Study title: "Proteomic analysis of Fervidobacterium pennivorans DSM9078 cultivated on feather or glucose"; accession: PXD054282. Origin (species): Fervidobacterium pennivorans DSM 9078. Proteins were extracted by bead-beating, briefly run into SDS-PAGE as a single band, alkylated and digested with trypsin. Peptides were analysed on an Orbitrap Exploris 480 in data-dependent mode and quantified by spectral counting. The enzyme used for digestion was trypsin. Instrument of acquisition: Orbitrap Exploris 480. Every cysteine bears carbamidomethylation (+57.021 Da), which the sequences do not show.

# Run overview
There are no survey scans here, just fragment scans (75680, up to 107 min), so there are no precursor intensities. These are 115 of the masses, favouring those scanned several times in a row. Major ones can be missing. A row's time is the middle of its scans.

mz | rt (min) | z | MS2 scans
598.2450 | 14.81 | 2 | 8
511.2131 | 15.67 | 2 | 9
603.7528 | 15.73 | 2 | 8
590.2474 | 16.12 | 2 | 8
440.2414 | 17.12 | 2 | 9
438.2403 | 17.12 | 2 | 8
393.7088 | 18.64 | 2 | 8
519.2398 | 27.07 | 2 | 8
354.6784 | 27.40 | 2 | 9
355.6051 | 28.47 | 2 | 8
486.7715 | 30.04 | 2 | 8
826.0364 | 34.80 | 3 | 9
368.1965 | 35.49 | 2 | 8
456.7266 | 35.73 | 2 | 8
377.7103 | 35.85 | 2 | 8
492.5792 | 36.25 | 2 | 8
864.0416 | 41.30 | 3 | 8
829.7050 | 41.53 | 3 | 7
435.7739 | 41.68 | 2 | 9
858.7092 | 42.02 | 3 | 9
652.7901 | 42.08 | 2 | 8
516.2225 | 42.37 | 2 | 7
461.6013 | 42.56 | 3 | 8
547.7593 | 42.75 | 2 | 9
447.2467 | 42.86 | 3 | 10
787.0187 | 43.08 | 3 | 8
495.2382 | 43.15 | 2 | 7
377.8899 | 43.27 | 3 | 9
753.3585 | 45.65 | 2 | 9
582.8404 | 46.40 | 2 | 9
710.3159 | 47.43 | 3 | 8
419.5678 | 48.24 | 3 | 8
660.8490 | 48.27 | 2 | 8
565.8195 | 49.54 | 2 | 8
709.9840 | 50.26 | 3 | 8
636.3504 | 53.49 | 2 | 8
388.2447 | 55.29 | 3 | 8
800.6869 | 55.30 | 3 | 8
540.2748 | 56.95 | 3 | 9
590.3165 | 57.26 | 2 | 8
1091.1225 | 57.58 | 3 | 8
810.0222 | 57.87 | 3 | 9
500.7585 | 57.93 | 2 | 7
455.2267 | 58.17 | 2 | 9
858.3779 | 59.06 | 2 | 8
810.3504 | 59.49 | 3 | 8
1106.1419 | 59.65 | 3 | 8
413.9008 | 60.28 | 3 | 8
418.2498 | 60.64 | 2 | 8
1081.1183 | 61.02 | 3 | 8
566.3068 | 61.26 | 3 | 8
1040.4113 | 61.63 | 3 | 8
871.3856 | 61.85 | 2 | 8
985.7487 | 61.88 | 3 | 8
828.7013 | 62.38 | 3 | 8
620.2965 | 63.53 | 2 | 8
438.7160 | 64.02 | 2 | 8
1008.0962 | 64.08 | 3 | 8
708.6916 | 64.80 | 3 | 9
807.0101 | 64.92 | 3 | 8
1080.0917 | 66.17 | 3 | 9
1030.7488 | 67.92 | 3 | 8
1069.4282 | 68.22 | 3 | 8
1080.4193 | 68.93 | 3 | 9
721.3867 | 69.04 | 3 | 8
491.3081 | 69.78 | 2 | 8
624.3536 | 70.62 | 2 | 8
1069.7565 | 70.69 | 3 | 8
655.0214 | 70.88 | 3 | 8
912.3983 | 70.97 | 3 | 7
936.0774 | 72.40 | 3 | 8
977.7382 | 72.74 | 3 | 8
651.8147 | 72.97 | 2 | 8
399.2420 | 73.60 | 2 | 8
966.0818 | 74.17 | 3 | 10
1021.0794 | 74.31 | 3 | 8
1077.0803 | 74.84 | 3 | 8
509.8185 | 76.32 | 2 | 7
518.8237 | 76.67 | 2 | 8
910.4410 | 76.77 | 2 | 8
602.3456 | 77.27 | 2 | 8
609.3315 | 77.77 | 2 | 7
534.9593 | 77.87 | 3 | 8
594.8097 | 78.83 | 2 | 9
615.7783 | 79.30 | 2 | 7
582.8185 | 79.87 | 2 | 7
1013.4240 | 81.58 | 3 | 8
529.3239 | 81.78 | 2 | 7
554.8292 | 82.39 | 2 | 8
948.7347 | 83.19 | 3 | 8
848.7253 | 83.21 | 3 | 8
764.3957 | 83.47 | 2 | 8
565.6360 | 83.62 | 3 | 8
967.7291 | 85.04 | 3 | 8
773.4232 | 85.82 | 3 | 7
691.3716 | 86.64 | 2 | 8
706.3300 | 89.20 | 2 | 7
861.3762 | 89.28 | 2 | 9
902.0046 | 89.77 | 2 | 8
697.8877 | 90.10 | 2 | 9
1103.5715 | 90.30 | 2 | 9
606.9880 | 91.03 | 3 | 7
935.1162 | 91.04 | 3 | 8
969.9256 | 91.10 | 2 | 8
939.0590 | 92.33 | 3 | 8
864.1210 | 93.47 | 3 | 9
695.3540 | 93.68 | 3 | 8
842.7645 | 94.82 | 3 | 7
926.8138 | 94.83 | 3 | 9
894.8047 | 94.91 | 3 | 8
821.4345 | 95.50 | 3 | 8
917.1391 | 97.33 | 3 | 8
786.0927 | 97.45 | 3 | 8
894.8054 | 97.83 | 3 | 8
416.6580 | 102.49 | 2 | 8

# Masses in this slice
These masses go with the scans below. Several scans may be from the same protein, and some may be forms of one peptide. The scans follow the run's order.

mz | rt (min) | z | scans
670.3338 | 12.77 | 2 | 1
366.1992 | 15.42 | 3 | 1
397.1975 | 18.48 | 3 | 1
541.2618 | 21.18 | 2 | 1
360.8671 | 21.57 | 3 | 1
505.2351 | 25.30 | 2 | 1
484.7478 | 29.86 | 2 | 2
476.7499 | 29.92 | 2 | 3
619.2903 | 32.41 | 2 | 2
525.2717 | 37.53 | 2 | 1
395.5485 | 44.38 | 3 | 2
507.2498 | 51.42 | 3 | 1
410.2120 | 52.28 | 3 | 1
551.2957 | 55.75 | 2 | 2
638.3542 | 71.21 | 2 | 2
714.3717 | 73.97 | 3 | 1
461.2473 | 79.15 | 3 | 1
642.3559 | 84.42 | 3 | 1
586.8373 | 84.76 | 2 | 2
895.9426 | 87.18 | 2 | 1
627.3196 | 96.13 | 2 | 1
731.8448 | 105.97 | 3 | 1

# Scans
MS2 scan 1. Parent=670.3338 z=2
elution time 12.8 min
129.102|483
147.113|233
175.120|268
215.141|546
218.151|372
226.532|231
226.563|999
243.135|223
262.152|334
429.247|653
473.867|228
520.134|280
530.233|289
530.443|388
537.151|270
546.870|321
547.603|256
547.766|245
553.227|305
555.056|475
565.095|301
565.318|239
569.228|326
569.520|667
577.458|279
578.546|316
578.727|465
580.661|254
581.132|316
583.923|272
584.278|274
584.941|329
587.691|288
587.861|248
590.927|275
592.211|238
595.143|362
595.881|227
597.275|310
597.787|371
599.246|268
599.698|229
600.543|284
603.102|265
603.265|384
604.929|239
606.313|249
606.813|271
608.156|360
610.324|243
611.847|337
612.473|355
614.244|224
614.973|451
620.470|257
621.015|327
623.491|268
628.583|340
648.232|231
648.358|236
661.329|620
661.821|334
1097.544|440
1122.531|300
Best match: ELAEQEREHAK, 90%
From: Rubrerythrin diiron-binding domain-containing protein (Ferpe_1144, H9UCK2)
Marked peaks: 129.102 = y1-H2O, 147.113 = y1, 215.141 = a2, 218.151 = y2, 243.135 = b2, 597.275 = b10^2+, 661.329 = prec-H2O^2+, 661.821 = prec-NH3^2+, 1097.544 = y9, 1122.531 = b9

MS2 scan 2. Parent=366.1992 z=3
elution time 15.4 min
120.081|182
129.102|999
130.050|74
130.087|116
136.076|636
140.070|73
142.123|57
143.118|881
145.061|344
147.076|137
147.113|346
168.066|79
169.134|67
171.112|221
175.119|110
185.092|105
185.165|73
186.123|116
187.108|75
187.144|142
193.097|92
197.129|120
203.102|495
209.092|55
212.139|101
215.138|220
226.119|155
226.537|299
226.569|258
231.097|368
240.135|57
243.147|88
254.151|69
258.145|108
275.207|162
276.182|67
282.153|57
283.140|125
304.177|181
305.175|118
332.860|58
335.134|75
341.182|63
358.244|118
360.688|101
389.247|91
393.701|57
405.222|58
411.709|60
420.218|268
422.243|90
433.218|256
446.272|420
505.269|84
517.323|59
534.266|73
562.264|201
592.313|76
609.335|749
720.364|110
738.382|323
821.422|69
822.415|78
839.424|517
Best match: RFEELM(+15.99)KK, 80% / RFEEIM(+15.99)KK, 10%
Leucine and isoleucine cannot be told apart here.
From: Rubrerythrin diiron-binding domain-containing protein (Ferpe_1144, H9UCK2)
Marked peaks for the first candidate: 120.081 = imm(F), 129.102 = y1-H2O, 130.087 = y1-NH3, 147.113 = y1, 275.207 = y2, 276.182 = a2, 304.177 = b2, 358.244 = y3-CH4SO, 405.222 = a3, 422.243 = y3, 433.218 = b3, 534.266 = a4, 562.264 = b4
Another precursor seems to contribute: SGITEYGNKK [z=3] - 145.061 = b2, 258.145 = b3, 446.272 = y4, 609.335 = y5, 738.382 = y6, 839.424 = y7

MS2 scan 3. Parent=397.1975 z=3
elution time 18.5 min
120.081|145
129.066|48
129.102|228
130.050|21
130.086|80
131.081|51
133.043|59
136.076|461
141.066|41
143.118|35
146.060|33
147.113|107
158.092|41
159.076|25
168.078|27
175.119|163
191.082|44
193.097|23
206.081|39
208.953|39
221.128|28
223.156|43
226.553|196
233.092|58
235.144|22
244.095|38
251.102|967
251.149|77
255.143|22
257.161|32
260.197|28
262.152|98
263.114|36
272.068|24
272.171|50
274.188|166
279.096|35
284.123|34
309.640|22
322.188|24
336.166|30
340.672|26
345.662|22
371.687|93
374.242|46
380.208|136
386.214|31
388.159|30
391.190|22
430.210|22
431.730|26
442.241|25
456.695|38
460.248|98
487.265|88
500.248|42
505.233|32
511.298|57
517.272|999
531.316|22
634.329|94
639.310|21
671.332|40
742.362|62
Best match: QGYVACHGGLK, 99%
From: phosphoenolpyruvate carboxykinase (ATP) (Ferpe_1804, H9UEB4)
Marked peaks: 129.102 = y1-H2O, 130.086 = y1-NH3, 133.043 = imm(C(cam)), 136.076 = imm(Y), 147.113 = y1, 158.092 = a2, 168.078 = b2-H2O, 260.197 = y2, 336.166 = y6^2+, 371.687 = y7^2+, 374.242 = y4, 391.190 = prec-H2O^3+, 430.210 = b4-H2O, 456.695 = b9-H2O^2+, 511.298 = y5, 671.332 = y6, 742.362 = y7

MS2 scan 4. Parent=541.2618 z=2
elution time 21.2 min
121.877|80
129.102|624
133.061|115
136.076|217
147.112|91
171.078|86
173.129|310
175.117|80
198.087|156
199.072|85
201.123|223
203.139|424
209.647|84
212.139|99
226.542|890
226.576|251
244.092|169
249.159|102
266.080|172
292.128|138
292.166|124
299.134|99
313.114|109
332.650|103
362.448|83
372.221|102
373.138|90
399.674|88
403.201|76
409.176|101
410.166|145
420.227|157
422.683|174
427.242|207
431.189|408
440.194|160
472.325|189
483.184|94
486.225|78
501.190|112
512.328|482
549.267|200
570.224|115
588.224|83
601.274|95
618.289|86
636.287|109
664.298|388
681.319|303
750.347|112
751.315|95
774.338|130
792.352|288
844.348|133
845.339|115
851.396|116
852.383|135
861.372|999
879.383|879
Best match: KYQEDQSLA, 99%
From: Rubrerythrin diiron-binding domain-containing protein (Ferpe_1144, H9UCK2)
Marked peaks: 136.076 = imm(Y), 203.139 = y2, 292.166 = b2, 332.650 = b5^2+, 373.138 = internal QED, 403.201 = b3-NH3, 420.227 = b3, 431.189 = b7-H2O^2+, 440.194 = b7^2+, 549.267 = b4, 664.298 = b5, 774.338 = b6-H2O, 792.352 = b6, 861.372 = b7-H2O, 879.383 = b7

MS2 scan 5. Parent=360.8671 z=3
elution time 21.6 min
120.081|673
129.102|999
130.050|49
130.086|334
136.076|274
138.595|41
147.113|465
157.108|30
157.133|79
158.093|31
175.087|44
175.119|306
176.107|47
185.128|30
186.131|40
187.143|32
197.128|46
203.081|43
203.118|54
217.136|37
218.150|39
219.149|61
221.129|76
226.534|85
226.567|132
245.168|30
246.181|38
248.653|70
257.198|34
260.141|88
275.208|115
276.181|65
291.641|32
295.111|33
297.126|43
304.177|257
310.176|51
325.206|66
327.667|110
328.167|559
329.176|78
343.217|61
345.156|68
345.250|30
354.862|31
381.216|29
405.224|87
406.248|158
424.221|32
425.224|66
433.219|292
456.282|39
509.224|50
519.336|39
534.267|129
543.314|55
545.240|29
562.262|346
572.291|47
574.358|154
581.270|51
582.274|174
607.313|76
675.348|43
Best match: RFEELMKK, 85% / RFEEIMKK, 15%
Leucine and isoleucine cannot be told apart here.
From: Rubrerythrin diiron-binding domain-containing protein (Ferpe_1144, H9UCK2)
Marked peaks for the first candidate: 120.081 = imm(F), 129.102 = y1-H2O, 130.086 = y1-NH3, 147.113 = y1, 257.198 = y2-H2O, 275.208 = y2, 276.181 = a2, 304.177 = b2, 354.862 = prec-H2O^3+, 405.224 = a3, 406.248 = y3, 433.219 = b3, 519.336 = y4, 534.267 = a4, 545.240 = b4-NH3, 562.262 = b4, 675.348 = b5

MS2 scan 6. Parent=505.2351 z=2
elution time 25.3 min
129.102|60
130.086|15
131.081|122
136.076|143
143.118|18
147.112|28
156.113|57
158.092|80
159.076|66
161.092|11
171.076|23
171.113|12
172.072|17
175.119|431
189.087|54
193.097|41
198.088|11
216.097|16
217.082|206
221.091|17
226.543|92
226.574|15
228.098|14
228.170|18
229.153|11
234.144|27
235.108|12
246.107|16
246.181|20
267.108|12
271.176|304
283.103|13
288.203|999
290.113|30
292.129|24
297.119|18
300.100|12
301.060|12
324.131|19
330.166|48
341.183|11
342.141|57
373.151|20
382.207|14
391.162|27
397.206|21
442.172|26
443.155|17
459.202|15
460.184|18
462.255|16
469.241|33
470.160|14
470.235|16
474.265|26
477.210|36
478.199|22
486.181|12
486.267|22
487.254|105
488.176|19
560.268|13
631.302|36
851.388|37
Best match: SAGYAYYSK, 90%
From: Rubrerythrin diiron-binding domain-containing protein (Ferpe_1144, H9UCK2)
Marked peaks: 129.102 = y1-H2O, 130.086 = y1-NH3, 131.081 = a2, 136.076 = imm(Y), 147.112 = y1, 159.076 = b2, 198.088 = b3-H2O, 216.097 = b3, 234.144 = y2, 397.206 = y3, 560.268 = y4, 631.302 = y5, 851.388 = y7

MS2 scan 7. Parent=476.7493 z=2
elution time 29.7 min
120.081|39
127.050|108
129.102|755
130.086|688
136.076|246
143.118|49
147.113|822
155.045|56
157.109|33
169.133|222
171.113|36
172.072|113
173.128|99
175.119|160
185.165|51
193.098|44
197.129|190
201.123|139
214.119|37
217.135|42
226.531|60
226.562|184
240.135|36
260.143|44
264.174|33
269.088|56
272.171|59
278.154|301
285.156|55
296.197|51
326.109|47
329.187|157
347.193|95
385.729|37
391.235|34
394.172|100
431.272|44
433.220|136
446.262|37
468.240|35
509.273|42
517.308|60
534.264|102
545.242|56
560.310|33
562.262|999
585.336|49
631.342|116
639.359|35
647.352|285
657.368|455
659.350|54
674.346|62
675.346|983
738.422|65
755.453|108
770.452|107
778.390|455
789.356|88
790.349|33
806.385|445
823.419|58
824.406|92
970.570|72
Against scan 5, the neutral mass is about 128.10 Da lighter. Shared peaks include that scan's b3, b4, b5 and y1. Moved by the same mass: that scan's y3 to 278.154 (y2 here), y4 to 391.235 (y3 here).
Best match: RFEELMK, 85% / RFEEIMK, 15%
Leucine and isoleucine cannot be told apart here.
From: Rubrerythrin diiron-binding domain-containing protein (Ferpe_1144, H9UCK2)
Marked peaks for the first candidate: 120.081 = imm(F), 129.102 = y1-H2O, 130.086 = y1-NH3, 147.113 = y1, 260.143 = y2-H2O, 278.154 = y2, 391.235 = y3, 433.220 = b3, 468.240 = prec-NH3^2+, 534.264 = a4, 562.262 = b4, 647.352 = a5, 675.346 = b5, 778.390 = a6, 789.356 = b6-NH3, 806.385 = b6
Another precursor seems to contribute: GNNGITVIPEQKR [z=3] - 172.072 = b2, 175.119 = y1, 431.272 = y3, 657.368 = y5, 770.452 = y6, 970.570 = y8

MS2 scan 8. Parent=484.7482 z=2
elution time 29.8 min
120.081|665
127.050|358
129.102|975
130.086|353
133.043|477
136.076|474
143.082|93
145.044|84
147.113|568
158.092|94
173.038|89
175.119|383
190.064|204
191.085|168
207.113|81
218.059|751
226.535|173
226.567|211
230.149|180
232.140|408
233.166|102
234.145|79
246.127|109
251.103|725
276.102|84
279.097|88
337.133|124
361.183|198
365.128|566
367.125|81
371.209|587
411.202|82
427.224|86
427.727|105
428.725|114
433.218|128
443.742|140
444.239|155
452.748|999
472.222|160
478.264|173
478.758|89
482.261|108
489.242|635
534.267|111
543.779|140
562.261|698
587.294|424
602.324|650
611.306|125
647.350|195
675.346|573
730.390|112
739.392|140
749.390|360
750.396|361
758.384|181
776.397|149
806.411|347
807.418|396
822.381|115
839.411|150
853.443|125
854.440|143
Compared with scan 7, this peptide measures about 16.00 Da heavier. Shared peaks include that scan's b3, b4, b5 and y1. Shifted by that mass: scan 7's b6 to 822.381.
Best match: RFEELM(+15.99)K, 80% / RFEEIM(+15.99)K, 10%
Leucine and isoleucine cannot be told apart here.
From: Rubrerythrin diiron-binding domain-containing protein (Ferpe_1144, H9UCK2)
Marked peaks for the first candidate: 120.081 = imm(F), 129.102 = y1-H2O, 130.086 = y1-NH3, 147.113 = y1, 230.149 = y2-CH4SO, 433.218 = b3, 452.748 = prec-CH4SO^2+, 534.267 = a4, 562.261 = b4, 647.350 = a5, 675.346 = b5, 758.384 = b6-CH4SO, 822.381 = b6
Another precursor seems to contribute: CGFIQEGR [z=2] - 175.119 = y1, 218.059 = b2, 232.140 = y2, 361.183 = y3, 365.128 = b3, 489.242 = y4, 602.324 = y5, 749.390 = y6, 806.411 = y7

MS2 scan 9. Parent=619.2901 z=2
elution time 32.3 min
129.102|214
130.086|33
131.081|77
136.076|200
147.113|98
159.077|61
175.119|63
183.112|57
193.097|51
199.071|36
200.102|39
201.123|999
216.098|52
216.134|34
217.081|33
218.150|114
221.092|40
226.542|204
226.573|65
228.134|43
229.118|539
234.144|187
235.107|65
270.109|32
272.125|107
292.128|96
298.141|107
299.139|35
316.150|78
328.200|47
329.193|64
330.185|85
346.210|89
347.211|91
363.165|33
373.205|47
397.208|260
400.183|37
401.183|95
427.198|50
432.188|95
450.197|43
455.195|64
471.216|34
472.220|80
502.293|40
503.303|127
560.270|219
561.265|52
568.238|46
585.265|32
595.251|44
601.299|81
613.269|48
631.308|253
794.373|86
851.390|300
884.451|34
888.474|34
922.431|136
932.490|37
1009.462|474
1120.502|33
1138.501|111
Against scan 6, the neutral mass is about 228.11 Da heavier. Shared peaks include that scan's y1, y2, y3, y4, y5 and y7.
Best match: VESAGYAYYSK, 99%
From: Rubrerythrin diiron-binding domain-containing protein (Ferpe_1144, H9UCK2)
Marked peaks: 129.102 = y1-H2O, 130.086 = y1-NH3, 131.081 = internal SA-CO, 136.076 = imm(Y), 147.113 = y1, 159.077 = internal SA, 193.097 = internal GY-CO, 199.071 = internal ES-H2O, 201.123 = a2, 216.098 = internal SAG, 216.134 = y2-H2O, 217.081 = internal ES, 221.092 = internal GY, 229.118 = b2, 234.144 = y2, 235.107 = internal YA, 292.128 = internal AGY, 298.141 = b3-H2O, 316.150 = b3, 363.165 = internal AGYA, 397.208 = y3, 455.195 = internal GYAY, 560.270 = y4, 631.308 = y5, 794.373 = y6, 851.390 = y7, 922.431 = y8, 1009.462 = y9, 1120.502 = y10-H2O, 1138.501 = y10

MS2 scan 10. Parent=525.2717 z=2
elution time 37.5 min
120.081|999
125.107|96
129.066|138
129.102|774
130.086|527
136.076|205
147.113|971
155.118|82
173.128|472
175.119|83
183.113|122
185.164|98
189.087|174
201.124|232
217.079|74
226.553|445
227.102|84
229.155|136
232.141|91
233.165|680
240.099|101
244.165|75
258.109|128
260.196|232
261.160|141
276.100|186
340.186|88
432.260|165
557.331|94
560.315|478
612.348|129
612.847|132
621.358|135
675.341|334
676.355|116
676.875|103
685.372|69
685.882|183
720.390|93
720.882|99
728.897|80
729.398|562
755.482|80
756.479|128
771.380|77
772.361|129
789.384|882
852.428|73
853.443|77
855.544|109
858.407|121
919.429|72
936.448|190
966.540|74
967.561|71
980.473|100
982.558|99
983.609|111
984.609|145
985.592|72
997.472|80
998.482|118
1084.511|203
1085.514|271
Best match: LFNDGATVGR, 99%
From: phosphoenolpyruvate carboxykinase (ATP) (Ferpe_1804, H9UEB4)
Marked peaks: 120.081 = imm(F), 175.119 = y1, 232.141 = y2, 233.165 = a2, 261.160 = b2, 432.260 = y4, 560.315 = y6, 675.341 = y7, 771.380 = y8-H2O, 772.361 = y8-NH3, 789.384 = y8, 919.429 = y9-NH3, 936.448 = y9

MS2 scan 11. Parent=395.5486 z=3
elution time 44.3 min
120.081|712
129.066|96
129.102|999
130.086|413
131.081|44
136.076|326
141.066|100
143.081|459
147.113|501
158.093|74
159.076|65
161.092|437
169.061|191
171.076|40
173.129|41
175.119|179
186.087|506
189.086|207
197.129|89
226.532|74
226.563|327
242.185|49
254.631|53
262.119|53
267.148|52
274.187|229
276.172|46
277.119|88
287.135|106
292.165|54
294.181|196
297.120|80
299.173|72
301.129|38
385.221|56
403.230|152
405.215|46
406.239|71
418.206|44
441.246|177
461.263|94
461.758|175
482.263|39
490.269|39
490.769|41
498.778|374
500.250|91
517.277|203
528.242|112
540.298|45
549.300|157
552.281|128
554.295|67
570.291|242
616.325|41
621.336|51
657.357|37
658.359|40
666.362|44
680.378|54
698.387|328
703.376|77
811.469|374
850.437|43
Best match: STGQLKEFFK, 99%
From: Rubrerythrin diiron-binding domain-containing protein (Ferpe_1144, H9UCK2)
Marked peaks: 120.081 = imm(F), 129.102 = y1-H2O, 130.086 = y1-NH3, 131.081 = internal TG-CO, 141.066 = internal TG-H2O, 147.113 = y1, 158.093 = internal GQ-CO, 159.076 = internal TG, 161.092 = a2, 171.076 = b2-H2O, 186.087 = internal GQ, 189.086 = b2, 242.185 = internal LK, 276.172 = y2-H2O, 277.119 = internal EF, 287.135 = internal TGQ, 294.181 = y2, 299.173 = b6-H2O^2+, 405.215 = internal KEF, 406.239 = y6^2+, 441.246 = y3, 461.263 = y7-H2O^2+, 461.758 = y7-NH3^2+, 490.269 = y8-NH3^2+, 490.769 = y8-NH3^2+ isotope, 498.778 = y8^2+, 540.298 = y9-H2O^2+, 549.300 = y9^2+, 552.281 = y4-H2O, 570.291 = y4, 680.378 = y5-H2O, 698.387 = y5, 811.469 = y6

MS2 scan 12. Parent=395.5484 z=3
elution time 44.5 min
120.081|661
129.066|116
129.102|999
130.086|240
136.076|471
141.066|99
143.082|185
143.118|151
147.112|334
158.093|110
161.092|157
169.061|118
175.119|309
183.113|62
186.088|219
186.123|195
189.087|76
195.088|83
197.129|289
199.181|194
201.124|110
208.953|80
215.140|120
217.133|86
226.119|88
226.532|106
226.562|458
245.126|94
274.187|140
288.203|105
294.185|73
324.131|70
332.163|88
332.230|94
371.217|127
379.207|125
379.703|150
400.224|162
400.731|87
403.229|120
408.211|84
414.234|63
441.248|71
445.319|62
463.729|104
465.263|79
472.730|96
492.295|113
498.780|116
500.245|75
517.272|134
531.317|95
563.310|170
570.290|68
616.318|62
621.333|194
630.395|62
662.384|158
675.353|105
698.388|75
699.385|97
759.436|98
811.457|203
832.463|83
The same precursor as scan 11 and at about the same time. Shared peaks include that scan's b2, y1, y2, y3, y4, y5 and y8^2+.
Best match: STGQLKEFFK, 99%
From: Rubrerythrin diiron-binding domain-containing protein (Ferpe_1144, H9UCK2)
Marked peaks: 120.081 = imm(F), 129.102 = y1-H2O, 130.086 = y1-NH3, 147.112 = y1, 161.092 = a2, 189.087 = b2, 294.185 = y2, 441.248 = y3, 498.780 = y8^2+, 570.290 = y4, 698.388 = y5

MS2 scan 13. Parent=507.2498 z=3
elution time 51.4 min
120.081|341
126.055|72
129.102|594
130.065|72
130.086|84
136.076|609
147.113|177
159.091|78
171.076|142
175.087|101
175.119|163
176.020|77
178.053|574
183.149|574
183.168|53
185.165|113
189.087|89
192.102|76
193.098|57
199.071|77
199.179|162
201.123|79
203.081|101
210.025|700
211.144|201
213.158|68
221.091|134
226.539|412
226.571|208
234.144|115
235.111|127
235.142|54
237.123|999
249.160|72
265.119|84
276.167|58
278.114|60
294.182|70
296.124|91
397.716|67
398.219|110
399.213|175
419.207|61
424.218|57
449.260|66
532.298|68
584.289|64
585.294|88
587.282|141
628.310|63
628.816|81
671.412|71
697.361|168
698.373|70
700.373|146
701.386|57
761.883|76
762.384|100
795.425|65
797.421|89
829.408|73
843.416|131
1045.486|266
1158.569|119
Best match: TYPLSEDYEKFK, 99%
From: phosphoenolpyruvate carboxykinase (ATP) (Ferpe_1804, H9UEB4)
Marked peaks: 120.081 = imm(F), 129.102 = y1-H2O, 130.086 = y1-NH3, 136.076 = imm(Y), 147.113 = y1, 237.123 = a2, 265.119 = b2, 294.182 = y2, 628.310 = y10^2+, 628.816 = y10^2+ isotope, 697.361 = y5-NH3, 829.408 = y6, 1045.486 = y8, 1158.569 = y9

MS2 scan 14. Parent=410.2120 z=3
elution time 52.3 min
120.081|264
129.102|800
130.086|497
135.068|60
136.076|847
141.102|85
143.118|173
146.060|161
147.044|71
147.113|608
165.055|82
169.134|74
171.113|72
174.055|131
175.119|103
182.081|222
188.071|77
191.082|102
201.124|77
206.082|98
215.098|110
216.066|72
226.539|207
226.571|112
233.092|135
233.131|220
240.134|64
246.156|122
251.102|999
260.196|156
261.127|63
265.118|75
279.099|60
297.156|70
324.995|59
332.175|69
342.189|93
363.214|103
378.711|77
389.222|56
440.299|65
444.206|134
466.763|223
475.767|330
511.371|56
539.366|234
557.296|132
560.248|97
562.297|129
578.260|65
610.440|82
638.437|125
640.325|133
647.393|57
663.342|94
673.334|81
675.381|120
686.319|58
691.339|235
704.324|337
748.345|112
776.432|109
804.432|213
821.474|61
Best match: DYEYRELLK, 99%
From: phosphoenolpyruvate carboxykinase (ATP) (Ferpe_1804, H9UEB4)
Marked peaks: 129.102 = y1-H2O, 130.086 = y1-NH3, 136.076 = imm(Y), 147.113 = y1, 251.102 = a2, 260.196 = y2, 279.099 = b2, 466.763 = y7-H2O^2+, 475.767 = y7^2+, 557.296 = y8^2+, 562.297 = internal YREL, 821.474 = y6

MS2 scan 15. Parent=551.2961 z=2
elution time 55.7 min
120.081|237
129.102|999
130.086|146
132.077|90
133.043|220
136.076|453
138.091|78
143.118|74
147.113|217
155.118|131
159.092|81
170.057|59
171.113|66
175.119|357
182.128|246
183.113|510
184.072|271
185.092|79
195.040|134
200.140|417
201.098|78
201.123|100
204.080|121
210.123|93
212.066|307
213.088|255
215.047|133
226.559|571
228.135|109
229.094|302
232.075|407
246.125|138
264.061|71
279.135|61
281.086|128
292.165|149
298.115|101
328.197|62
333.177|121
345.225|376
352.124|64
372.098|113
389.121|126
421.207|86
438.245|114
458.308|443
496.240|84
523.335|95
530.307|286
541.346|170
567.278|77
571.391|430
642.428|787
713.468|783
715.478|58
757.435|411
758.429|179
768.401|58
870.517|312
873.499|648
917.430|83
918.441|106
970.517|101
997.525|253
Best match: NNCAALLGLR, 99%
From: phosphoenolpyruvate carboxykinase (ATP) (Ferpe_1804, H9UEB4)
Marked peaks: 133.043 = imm(C(cam)), 175.119 = y1, 201.098 = a2, 212.066 = b2-NH3, 229.094 = b2, 328.197 = y3-NH3, 345.225 = y3, 372.098 = b3-NH3, 389.121 = b3, 458.308 = y4, 571.391 = y5, 642.428 = y6, 713.468 = y7, 873.499 = y8, 970.517 = y9-NH3

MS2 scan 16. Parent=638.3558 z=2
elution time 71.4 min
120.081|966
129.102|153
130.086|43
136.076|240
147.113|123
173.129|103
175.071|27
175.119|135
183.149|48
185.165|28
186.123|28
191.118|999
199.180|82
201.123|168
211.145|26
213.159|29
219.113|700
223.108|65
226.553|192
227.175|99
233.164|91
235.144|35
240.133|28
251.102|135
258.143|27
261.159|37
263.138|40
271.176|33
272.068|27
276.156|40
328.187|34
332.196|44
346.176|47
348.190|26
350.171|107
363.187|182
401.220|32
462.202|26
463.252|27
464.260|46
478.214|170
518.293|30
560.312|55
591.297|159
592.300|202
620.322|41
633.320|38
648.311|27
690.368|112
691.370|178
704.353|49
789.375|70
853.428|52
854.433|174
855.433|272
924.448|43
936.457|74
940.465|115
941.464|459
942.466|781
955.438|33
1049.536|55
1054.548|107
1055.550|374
Relative to scan 10, this peptide measures about 226.17 Da heavier. Shared peaks include scan 10's y1, y6, y8 and y9.
Best match: ILLFNDGATVGR, 90%
From: phosphoenolpyruvate carboxykinase (ATP) (Ferpe_1804, H9UEB4)
Marked peaks: 120.081 = imm(F), 175.119 = y1, 199.180 = a2, 227.175 = b2, 560.312 = y6, 789.375 = y8, 936.457 = y9, 1049.536 = y10

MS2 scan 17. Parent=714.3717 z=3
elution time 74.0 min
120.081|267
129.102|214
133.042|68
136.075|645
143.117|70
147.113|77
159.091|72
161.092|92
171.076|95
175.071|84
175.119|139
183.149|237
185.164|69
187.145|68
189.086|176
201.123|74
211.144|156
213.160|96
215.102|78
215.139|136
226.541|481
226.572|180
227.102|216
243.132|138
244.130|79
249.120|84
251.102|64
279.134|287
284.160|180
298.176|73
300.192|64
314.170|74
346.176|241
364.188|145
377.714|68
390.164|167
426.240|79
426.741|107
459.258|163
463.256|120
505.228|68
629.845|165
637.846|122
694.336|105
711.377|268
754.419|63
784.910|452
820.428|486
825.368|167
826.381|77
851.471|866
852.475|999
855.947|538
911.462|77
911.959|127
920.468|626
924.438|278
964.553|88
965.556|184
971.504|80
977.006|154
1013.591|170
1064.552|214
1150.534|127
Best match: STIEAAFYGNNVELLTSRR, 90%
From: phosphoenolpyruvate carboxykinase (ATP) (Ferpe_1804, H9UEB4)
Marked peaks: 120.081 = imm(F), 136.075 = imm(Y), 161.092 = a2, 171.076 = b2-H2O, 175.119 = y1, 189.086 = b2, 284.160 = b3-H2O, 314.170 = internal IEA, 629.845 = y11^2+, 711.377 = y12^2+, 784.910 = y13^2+, 820.428 = y14^2+, 855.947 = y15^2+, 911.462 = y16-H2O^2+, 911.959 = y16-NH3^2+, 920.468 = y16^2+, 977.006 = y17^2+
Another precursor seems to contribute: YSIVIPPPNITGR [z=2] - 251.102 = b2, 364.188 = b3, 463.256 = b4, 754.419 = y7, 851.471 = y8, 964.553 = y9

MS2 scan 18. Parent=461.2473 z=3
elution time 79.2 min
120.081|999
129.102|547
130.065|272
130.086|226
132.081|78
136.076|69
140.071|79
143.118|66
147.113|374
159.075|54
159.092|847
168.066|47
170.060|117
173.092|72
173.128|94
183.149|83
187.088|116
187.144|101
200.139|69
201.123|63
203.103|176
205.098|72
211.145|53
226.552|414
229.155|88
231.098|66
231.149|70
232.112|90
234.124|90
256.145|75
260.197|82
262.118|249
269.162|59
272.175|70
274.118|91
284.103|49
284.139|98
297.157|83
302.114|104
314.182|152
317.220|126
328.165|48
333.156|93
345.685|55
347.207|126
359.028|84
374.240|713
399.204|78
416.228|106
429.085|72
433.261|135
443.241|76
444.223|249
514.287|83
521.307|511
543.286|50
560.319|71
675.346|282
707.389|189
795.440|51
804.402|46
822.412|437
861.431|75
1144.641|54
Best match: KANFVDWFGGLK, 99%
From: phosphoenolpyruvate carboxykinase (ATP) (Ferpe_1804, H9UEB4)
Marked peaks: 120.081 = imm(F), 129.102 = y1-H2O, 130.086 = y1-NH3, 147.113 = y1, 159.092 = imm(W), 200.139 = b2, 205.098 = internal FG, 234.124 = internal NF-CO, 260.197 = y2, 262.118 = internal NF, 274.118 = internal DW-CO, 297.157 = b3-NH3, 302.114 = internal DW, 314.182 = b3, 317.220 = y3, 333.156 = internal ANF, 345.685 = y6-NH3^2+, 374.240 = y4, 443.241 = b4-H2O, 444.223 = b4-NH3, 521.307 = y5, 543.286 = b5-NH3, 560.319 = b5, 675.346 = b6, 707.389 = y6, 804.402 = y7-H2O, 822.412 = y7, 861.431 = b7

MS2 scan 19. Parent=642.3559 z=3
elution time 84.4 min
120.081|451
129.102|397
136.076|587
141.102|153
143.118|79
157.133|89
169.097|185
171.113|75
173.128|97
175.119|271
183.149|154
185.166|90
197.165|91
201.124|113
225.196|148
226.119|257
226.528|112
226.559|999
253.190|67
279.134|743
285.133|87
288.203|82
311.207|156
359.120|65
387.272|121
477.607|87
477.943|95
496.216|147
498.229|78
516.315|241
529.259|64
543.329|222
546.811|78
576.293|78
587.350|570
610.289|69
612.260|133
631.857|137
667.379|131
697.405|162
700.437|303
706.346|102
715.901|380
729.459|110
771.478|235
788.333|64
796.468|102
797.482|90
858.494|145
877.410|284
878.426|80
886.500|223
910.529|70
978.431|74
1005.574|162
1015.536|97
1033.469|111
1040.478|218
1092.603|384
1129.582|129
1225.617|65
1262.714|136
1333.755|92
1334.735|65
Best match: KIIGMPGVNEDALAEVLR, 99%
From: phosphoenolpyruvate carboxykinase (ATP) (Ferpe_1804, H9UEB4)
Marked peaks: 175.119 = y1, 288.203 = y2, 359.120 = internal NED, 387.272 = y3, 516.315 = y4, 543.329 = b5, 587.350 = y5, 612.260 = internal PGVNED, 697.405 = b7, 700.437 = y6, 771.478 = y7, 796.468 = b8, 886.500 = y8, 910.529 = b9, 1015.536 = y9, 1129.582 = y10, 1225.617 = b12

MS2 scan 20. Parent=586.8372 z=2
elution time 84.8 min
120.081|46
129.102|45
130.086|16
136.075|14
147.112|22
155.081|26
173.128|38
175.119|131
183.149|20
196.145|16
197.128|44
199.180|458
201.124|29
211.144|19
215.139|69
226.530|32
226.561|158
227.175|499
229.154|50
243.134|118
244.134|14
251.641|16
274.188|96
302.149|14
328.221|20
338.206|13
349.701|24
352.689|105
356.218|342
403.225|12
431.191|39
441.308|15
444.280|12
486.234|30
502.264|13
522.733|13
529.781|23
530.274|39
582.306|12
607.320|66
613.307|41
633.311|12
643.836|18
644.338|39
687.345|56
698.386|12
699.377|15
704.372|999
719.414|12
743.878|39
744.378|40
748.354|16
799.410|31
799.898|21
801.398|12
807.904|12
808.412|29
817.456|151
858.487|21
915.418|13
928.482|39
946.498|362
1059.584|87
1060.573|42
Best match: ILEIPGFEVR, 99%
From: phosphoenolpyruvate carboxykinase (ATP) (Ferpe_1804, H9UEB4)
Marked peaks: 120.081 = imm(F), 155.081 = internal PG, 175.119 = y1, 183.149 = internal IP-CO, 199.180 = a2, 211.144 = internal IP, 215.139 = internal LE-CO, 227.175 = b2, 243.134 = internal LE, 274.188 = y2, 302.149 = internal PGF, 328.221 = a3, 338.206 = b3-H2O, 352.689 = y6^2+, 356.218 = b3, 403.225 = y3, 431.191 = internal PGFE, 607.320 = y5, 687.345 = y6-NH3, 704.372 = y6, 817.456 = y7, 928.482 = y8-H2O, 946.498 = y8, 1059.584 = y9

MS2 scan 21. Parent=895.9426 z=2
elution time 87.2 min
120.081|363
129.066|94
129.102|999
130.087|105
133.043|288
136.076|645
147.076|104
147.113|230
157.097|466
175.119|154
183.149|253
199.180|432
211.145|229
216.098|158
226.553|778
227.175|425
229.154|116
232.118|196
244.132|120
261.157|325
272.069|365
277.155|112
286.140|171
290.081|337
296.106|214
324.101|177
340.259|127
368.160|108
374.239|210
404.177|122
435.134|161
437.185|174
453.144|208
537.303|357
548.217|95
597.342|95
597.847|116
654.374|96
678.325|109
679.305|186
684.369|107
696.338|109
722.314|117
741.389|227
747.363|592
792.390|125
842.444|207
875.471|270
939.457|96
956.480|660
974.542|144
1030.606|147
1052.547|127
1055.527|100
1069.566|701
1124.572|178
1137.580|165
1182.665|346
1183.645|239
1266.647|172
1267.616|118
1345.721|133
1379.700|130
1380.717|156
Best match: GVECYIINTGFYLNK, 99%
From: phosphoenolpyruvate carboxykinase (ATP) (Ferpe_1804, H9UEB4)
Marked peaks: 120.081 = imm(F), 129.102 = a2, 130.087 = y1-NH3, 133.043 = imm(C(cam)), 136.076 = imm(Y), 147.113 = y1, 157.097 = b2, 199.180 = internal II-CO, 216.098 = internal NT, 227.175 = internal II, 244.132 = y2-NH3, 261.157 = y2, 272.069 = internal EC-H2O, 277.155 = internal YI, 286.140 = b3, 290.081 = internal EC, 296.106 = internal CY-CO, 324.101 = internal CY, 368.160 = internal GFY, 374.239 = y3, 435.134 = internal ECY-H2O, 437.185 = internal CYI, 453.144 = internal ECY, 537.303 = y4, 684.369 = y5, 722.314 = b6, 741.389 = y6, 842.444 = y7, 939.457 = y8-NH3, 956.480 = y8, 1052.547 = y9-NH3, 1069.566 = y9, 1182.665 = y10, 1345.721 = y11

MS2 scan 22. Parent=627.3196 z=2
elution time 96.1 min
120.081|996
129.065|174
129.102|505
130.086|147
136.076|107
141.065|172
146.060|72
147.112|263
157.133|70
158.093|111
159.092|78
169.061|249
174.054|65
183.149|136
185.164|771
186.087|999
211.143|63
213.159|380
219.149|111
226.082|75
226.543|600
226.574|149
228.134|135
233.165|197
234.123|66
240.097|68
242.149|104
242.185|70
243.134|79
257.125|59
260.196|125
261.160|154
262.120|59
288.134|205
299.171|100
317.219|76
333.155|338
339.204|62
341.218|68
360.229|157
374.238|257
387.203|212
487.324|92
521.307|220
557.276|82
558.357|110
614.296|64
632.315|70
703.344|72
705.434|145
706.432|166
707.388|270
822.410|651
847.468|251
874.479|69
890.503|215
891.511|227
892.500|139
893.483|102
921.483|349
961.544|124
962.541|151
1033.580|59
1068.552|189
Relative to scan 18, this peptide measures about 128.10 Da lighter. The peaks in common include scan 18's y1, y2, y3, y4, y5, y6 and y7. Moved by the same mass: scan 18's b3 to 186.087 (b2 here).
Best match: ANFVDWFGGLK, 99%
From: phosphoenolpyruvate carboxykinase (ATP) (Ferpe_1804, H9UEB4)
Marked peaks: 120.081 = imm(F), 129.102 = y1-H2O, 130.086 = y1-NH3, 147.112 = y1, 158.093 = a2, 159.092 = imm(W), 169.061 = b2-NH3, 186.087 = b2, 228.134 = internal GGL, 234.123 = internal NF-CO, 242.185 = y2-H2O, 260.196 = y2, 261.160 = y5^2+, 262.120 = internal NF, 317.219 = y3, 333.155 = b3, 374.238 = y4, 521.307 = y5, 707.388 = y6, 822.410 = y7, 921.483 = y8, 1068.552 = y9

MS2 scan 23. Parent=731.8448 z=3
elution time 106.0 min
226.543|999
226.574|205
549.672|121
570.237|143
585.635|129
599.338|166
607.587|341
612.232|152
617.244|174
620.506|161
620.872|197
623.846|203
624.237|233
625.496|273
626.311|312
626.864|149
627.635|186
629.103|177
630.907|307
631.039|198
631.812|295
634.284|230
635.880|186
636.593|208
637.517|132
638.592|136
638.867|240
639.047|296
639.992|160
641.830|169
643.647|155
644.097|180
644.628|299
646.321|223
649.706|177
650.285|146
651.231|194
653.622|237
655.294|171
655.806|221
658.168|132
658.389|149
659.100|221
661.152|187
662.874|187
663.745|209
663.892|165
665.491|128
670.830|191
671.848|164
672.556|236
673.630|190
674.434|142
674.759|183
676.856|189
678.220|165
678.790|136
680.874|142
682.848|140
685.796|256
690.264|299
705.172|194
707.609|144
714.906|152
Best match: no confident match

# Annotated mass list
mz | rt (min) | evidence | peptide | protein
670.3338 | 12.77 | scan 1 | ELAEQEREHAK | Rubrerythrin diiron-binding domain-containing protein (H9UCK2)
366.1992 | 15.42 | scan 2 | RFEELM(+15.99)KK (I or L uncertain) | Rubrerythrin diiron-binding domain-containing protein (H9UCK2)
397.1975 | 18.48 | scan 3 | QGYVACHGGLK | phosphoenolpyruvate carboxykinase (ATP) (H9UEB4)
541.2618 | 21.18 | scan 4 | KYQEDQSLA | Rubrerythrin diiron-binding domain-containing protein (H9UCK2)
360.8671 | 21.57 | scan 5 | RFEELMKK | Rubrerythrin diiron-binding domain-containing protein (H9UCK2)
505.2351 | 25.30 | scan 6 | SAGYAYYSK | Rubrerythrin diiron-binding domain-containing protein (H9UCK2)
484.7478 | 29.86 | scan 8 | RFEELM(+15.99)K (I or L uncertain) | Rubrerythrin diiron-binding domain-containing protein (H9UCK2)
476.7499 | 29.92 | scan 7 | RFEELMK | Rubrerythrin diiron-binding domain-containing protein (H9UCK2)
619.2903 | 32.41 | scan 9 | VESAGYAYYSK | Rubrerythrin diiron-binding domain-containing protein (H9UCK2)
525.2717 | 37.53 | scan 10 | LFNDGATVGR | phosphoenolpyruvate carboxykinase (ATP) (H9UEB4)
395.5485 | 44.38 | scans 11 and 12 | STGQLKEFFK | Rubrerythrin diiron-binding domain-containing protein (H9UCK2)
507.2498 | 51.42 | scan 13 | TYPLSEDYEKFK | phosphoenolpyruvate carboxykinase (ATP) (H9UEB4)
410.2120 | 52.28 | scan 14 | DYEYRELLK | phosphoenolpyruvate carboxykinase (ATP) (H9UEB4)
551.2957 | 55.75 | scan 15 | NNCAALLGLR | phosphoenolpyruvate carboxykinase (ATP) (H9UEB4)
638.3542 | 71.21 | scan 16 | ILLFNDGATVGR | phosphoenolpyruvate carboxykinase (ATP) (H9UEB4)
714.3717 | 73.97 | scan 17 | STIEAAFYGNNVELLTSRR | phosphoenolpyruvate carboxykinase (ATP) (H9UEB4)
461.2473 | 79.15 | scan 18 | KANFVDWFGGLK | phosphoenolpyruvate carboxykinase (ATP) (H9UEB4)
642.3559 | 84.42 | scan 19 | KIIGMPGVNEDALAEVLR | phosphoenolpyruvate carboxykinase (ATP) (H9UEB4)
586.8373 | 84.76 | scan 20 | ILEIPGFEVR | phosphoenolpyruvate carboxykinase (ATP) (H9UEB4)
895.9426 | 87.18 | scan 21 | GVECYIINTGFYLNK | phosphoenolpyruvate carboxykinase (ATP) (H9UEB4)
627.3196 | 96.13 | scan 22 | ANFVDWFGGLK | phosphoenolpyruvate carboxykinase (ATP) (H9UEB4)
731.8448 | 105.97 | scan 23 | unknown | -

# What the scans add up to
- Scans 1, 2, 4, 5, 6, 7, 8, 9, 11 and 12: 7 peptides of Rubrerythrin diiron-binding domain-containing protein (Ferpe_1144, H9UCK2). These scans cover residues 13-23 and 28-64 of its 159 residues.
- Scans 3, 10, 13, 14, 15, 16, 17, 18, 19, 20, 21 and 22: 12 peptides of phosphoenolpyruvate carboxykinase (ATP) (Ferpe_1804, H9UEB4). These scans cover residues 22-40, 73-84, 90-107, 200-209, 229-239, 424-435, 441-455, 473-494 and 497-505 of its 543 residues.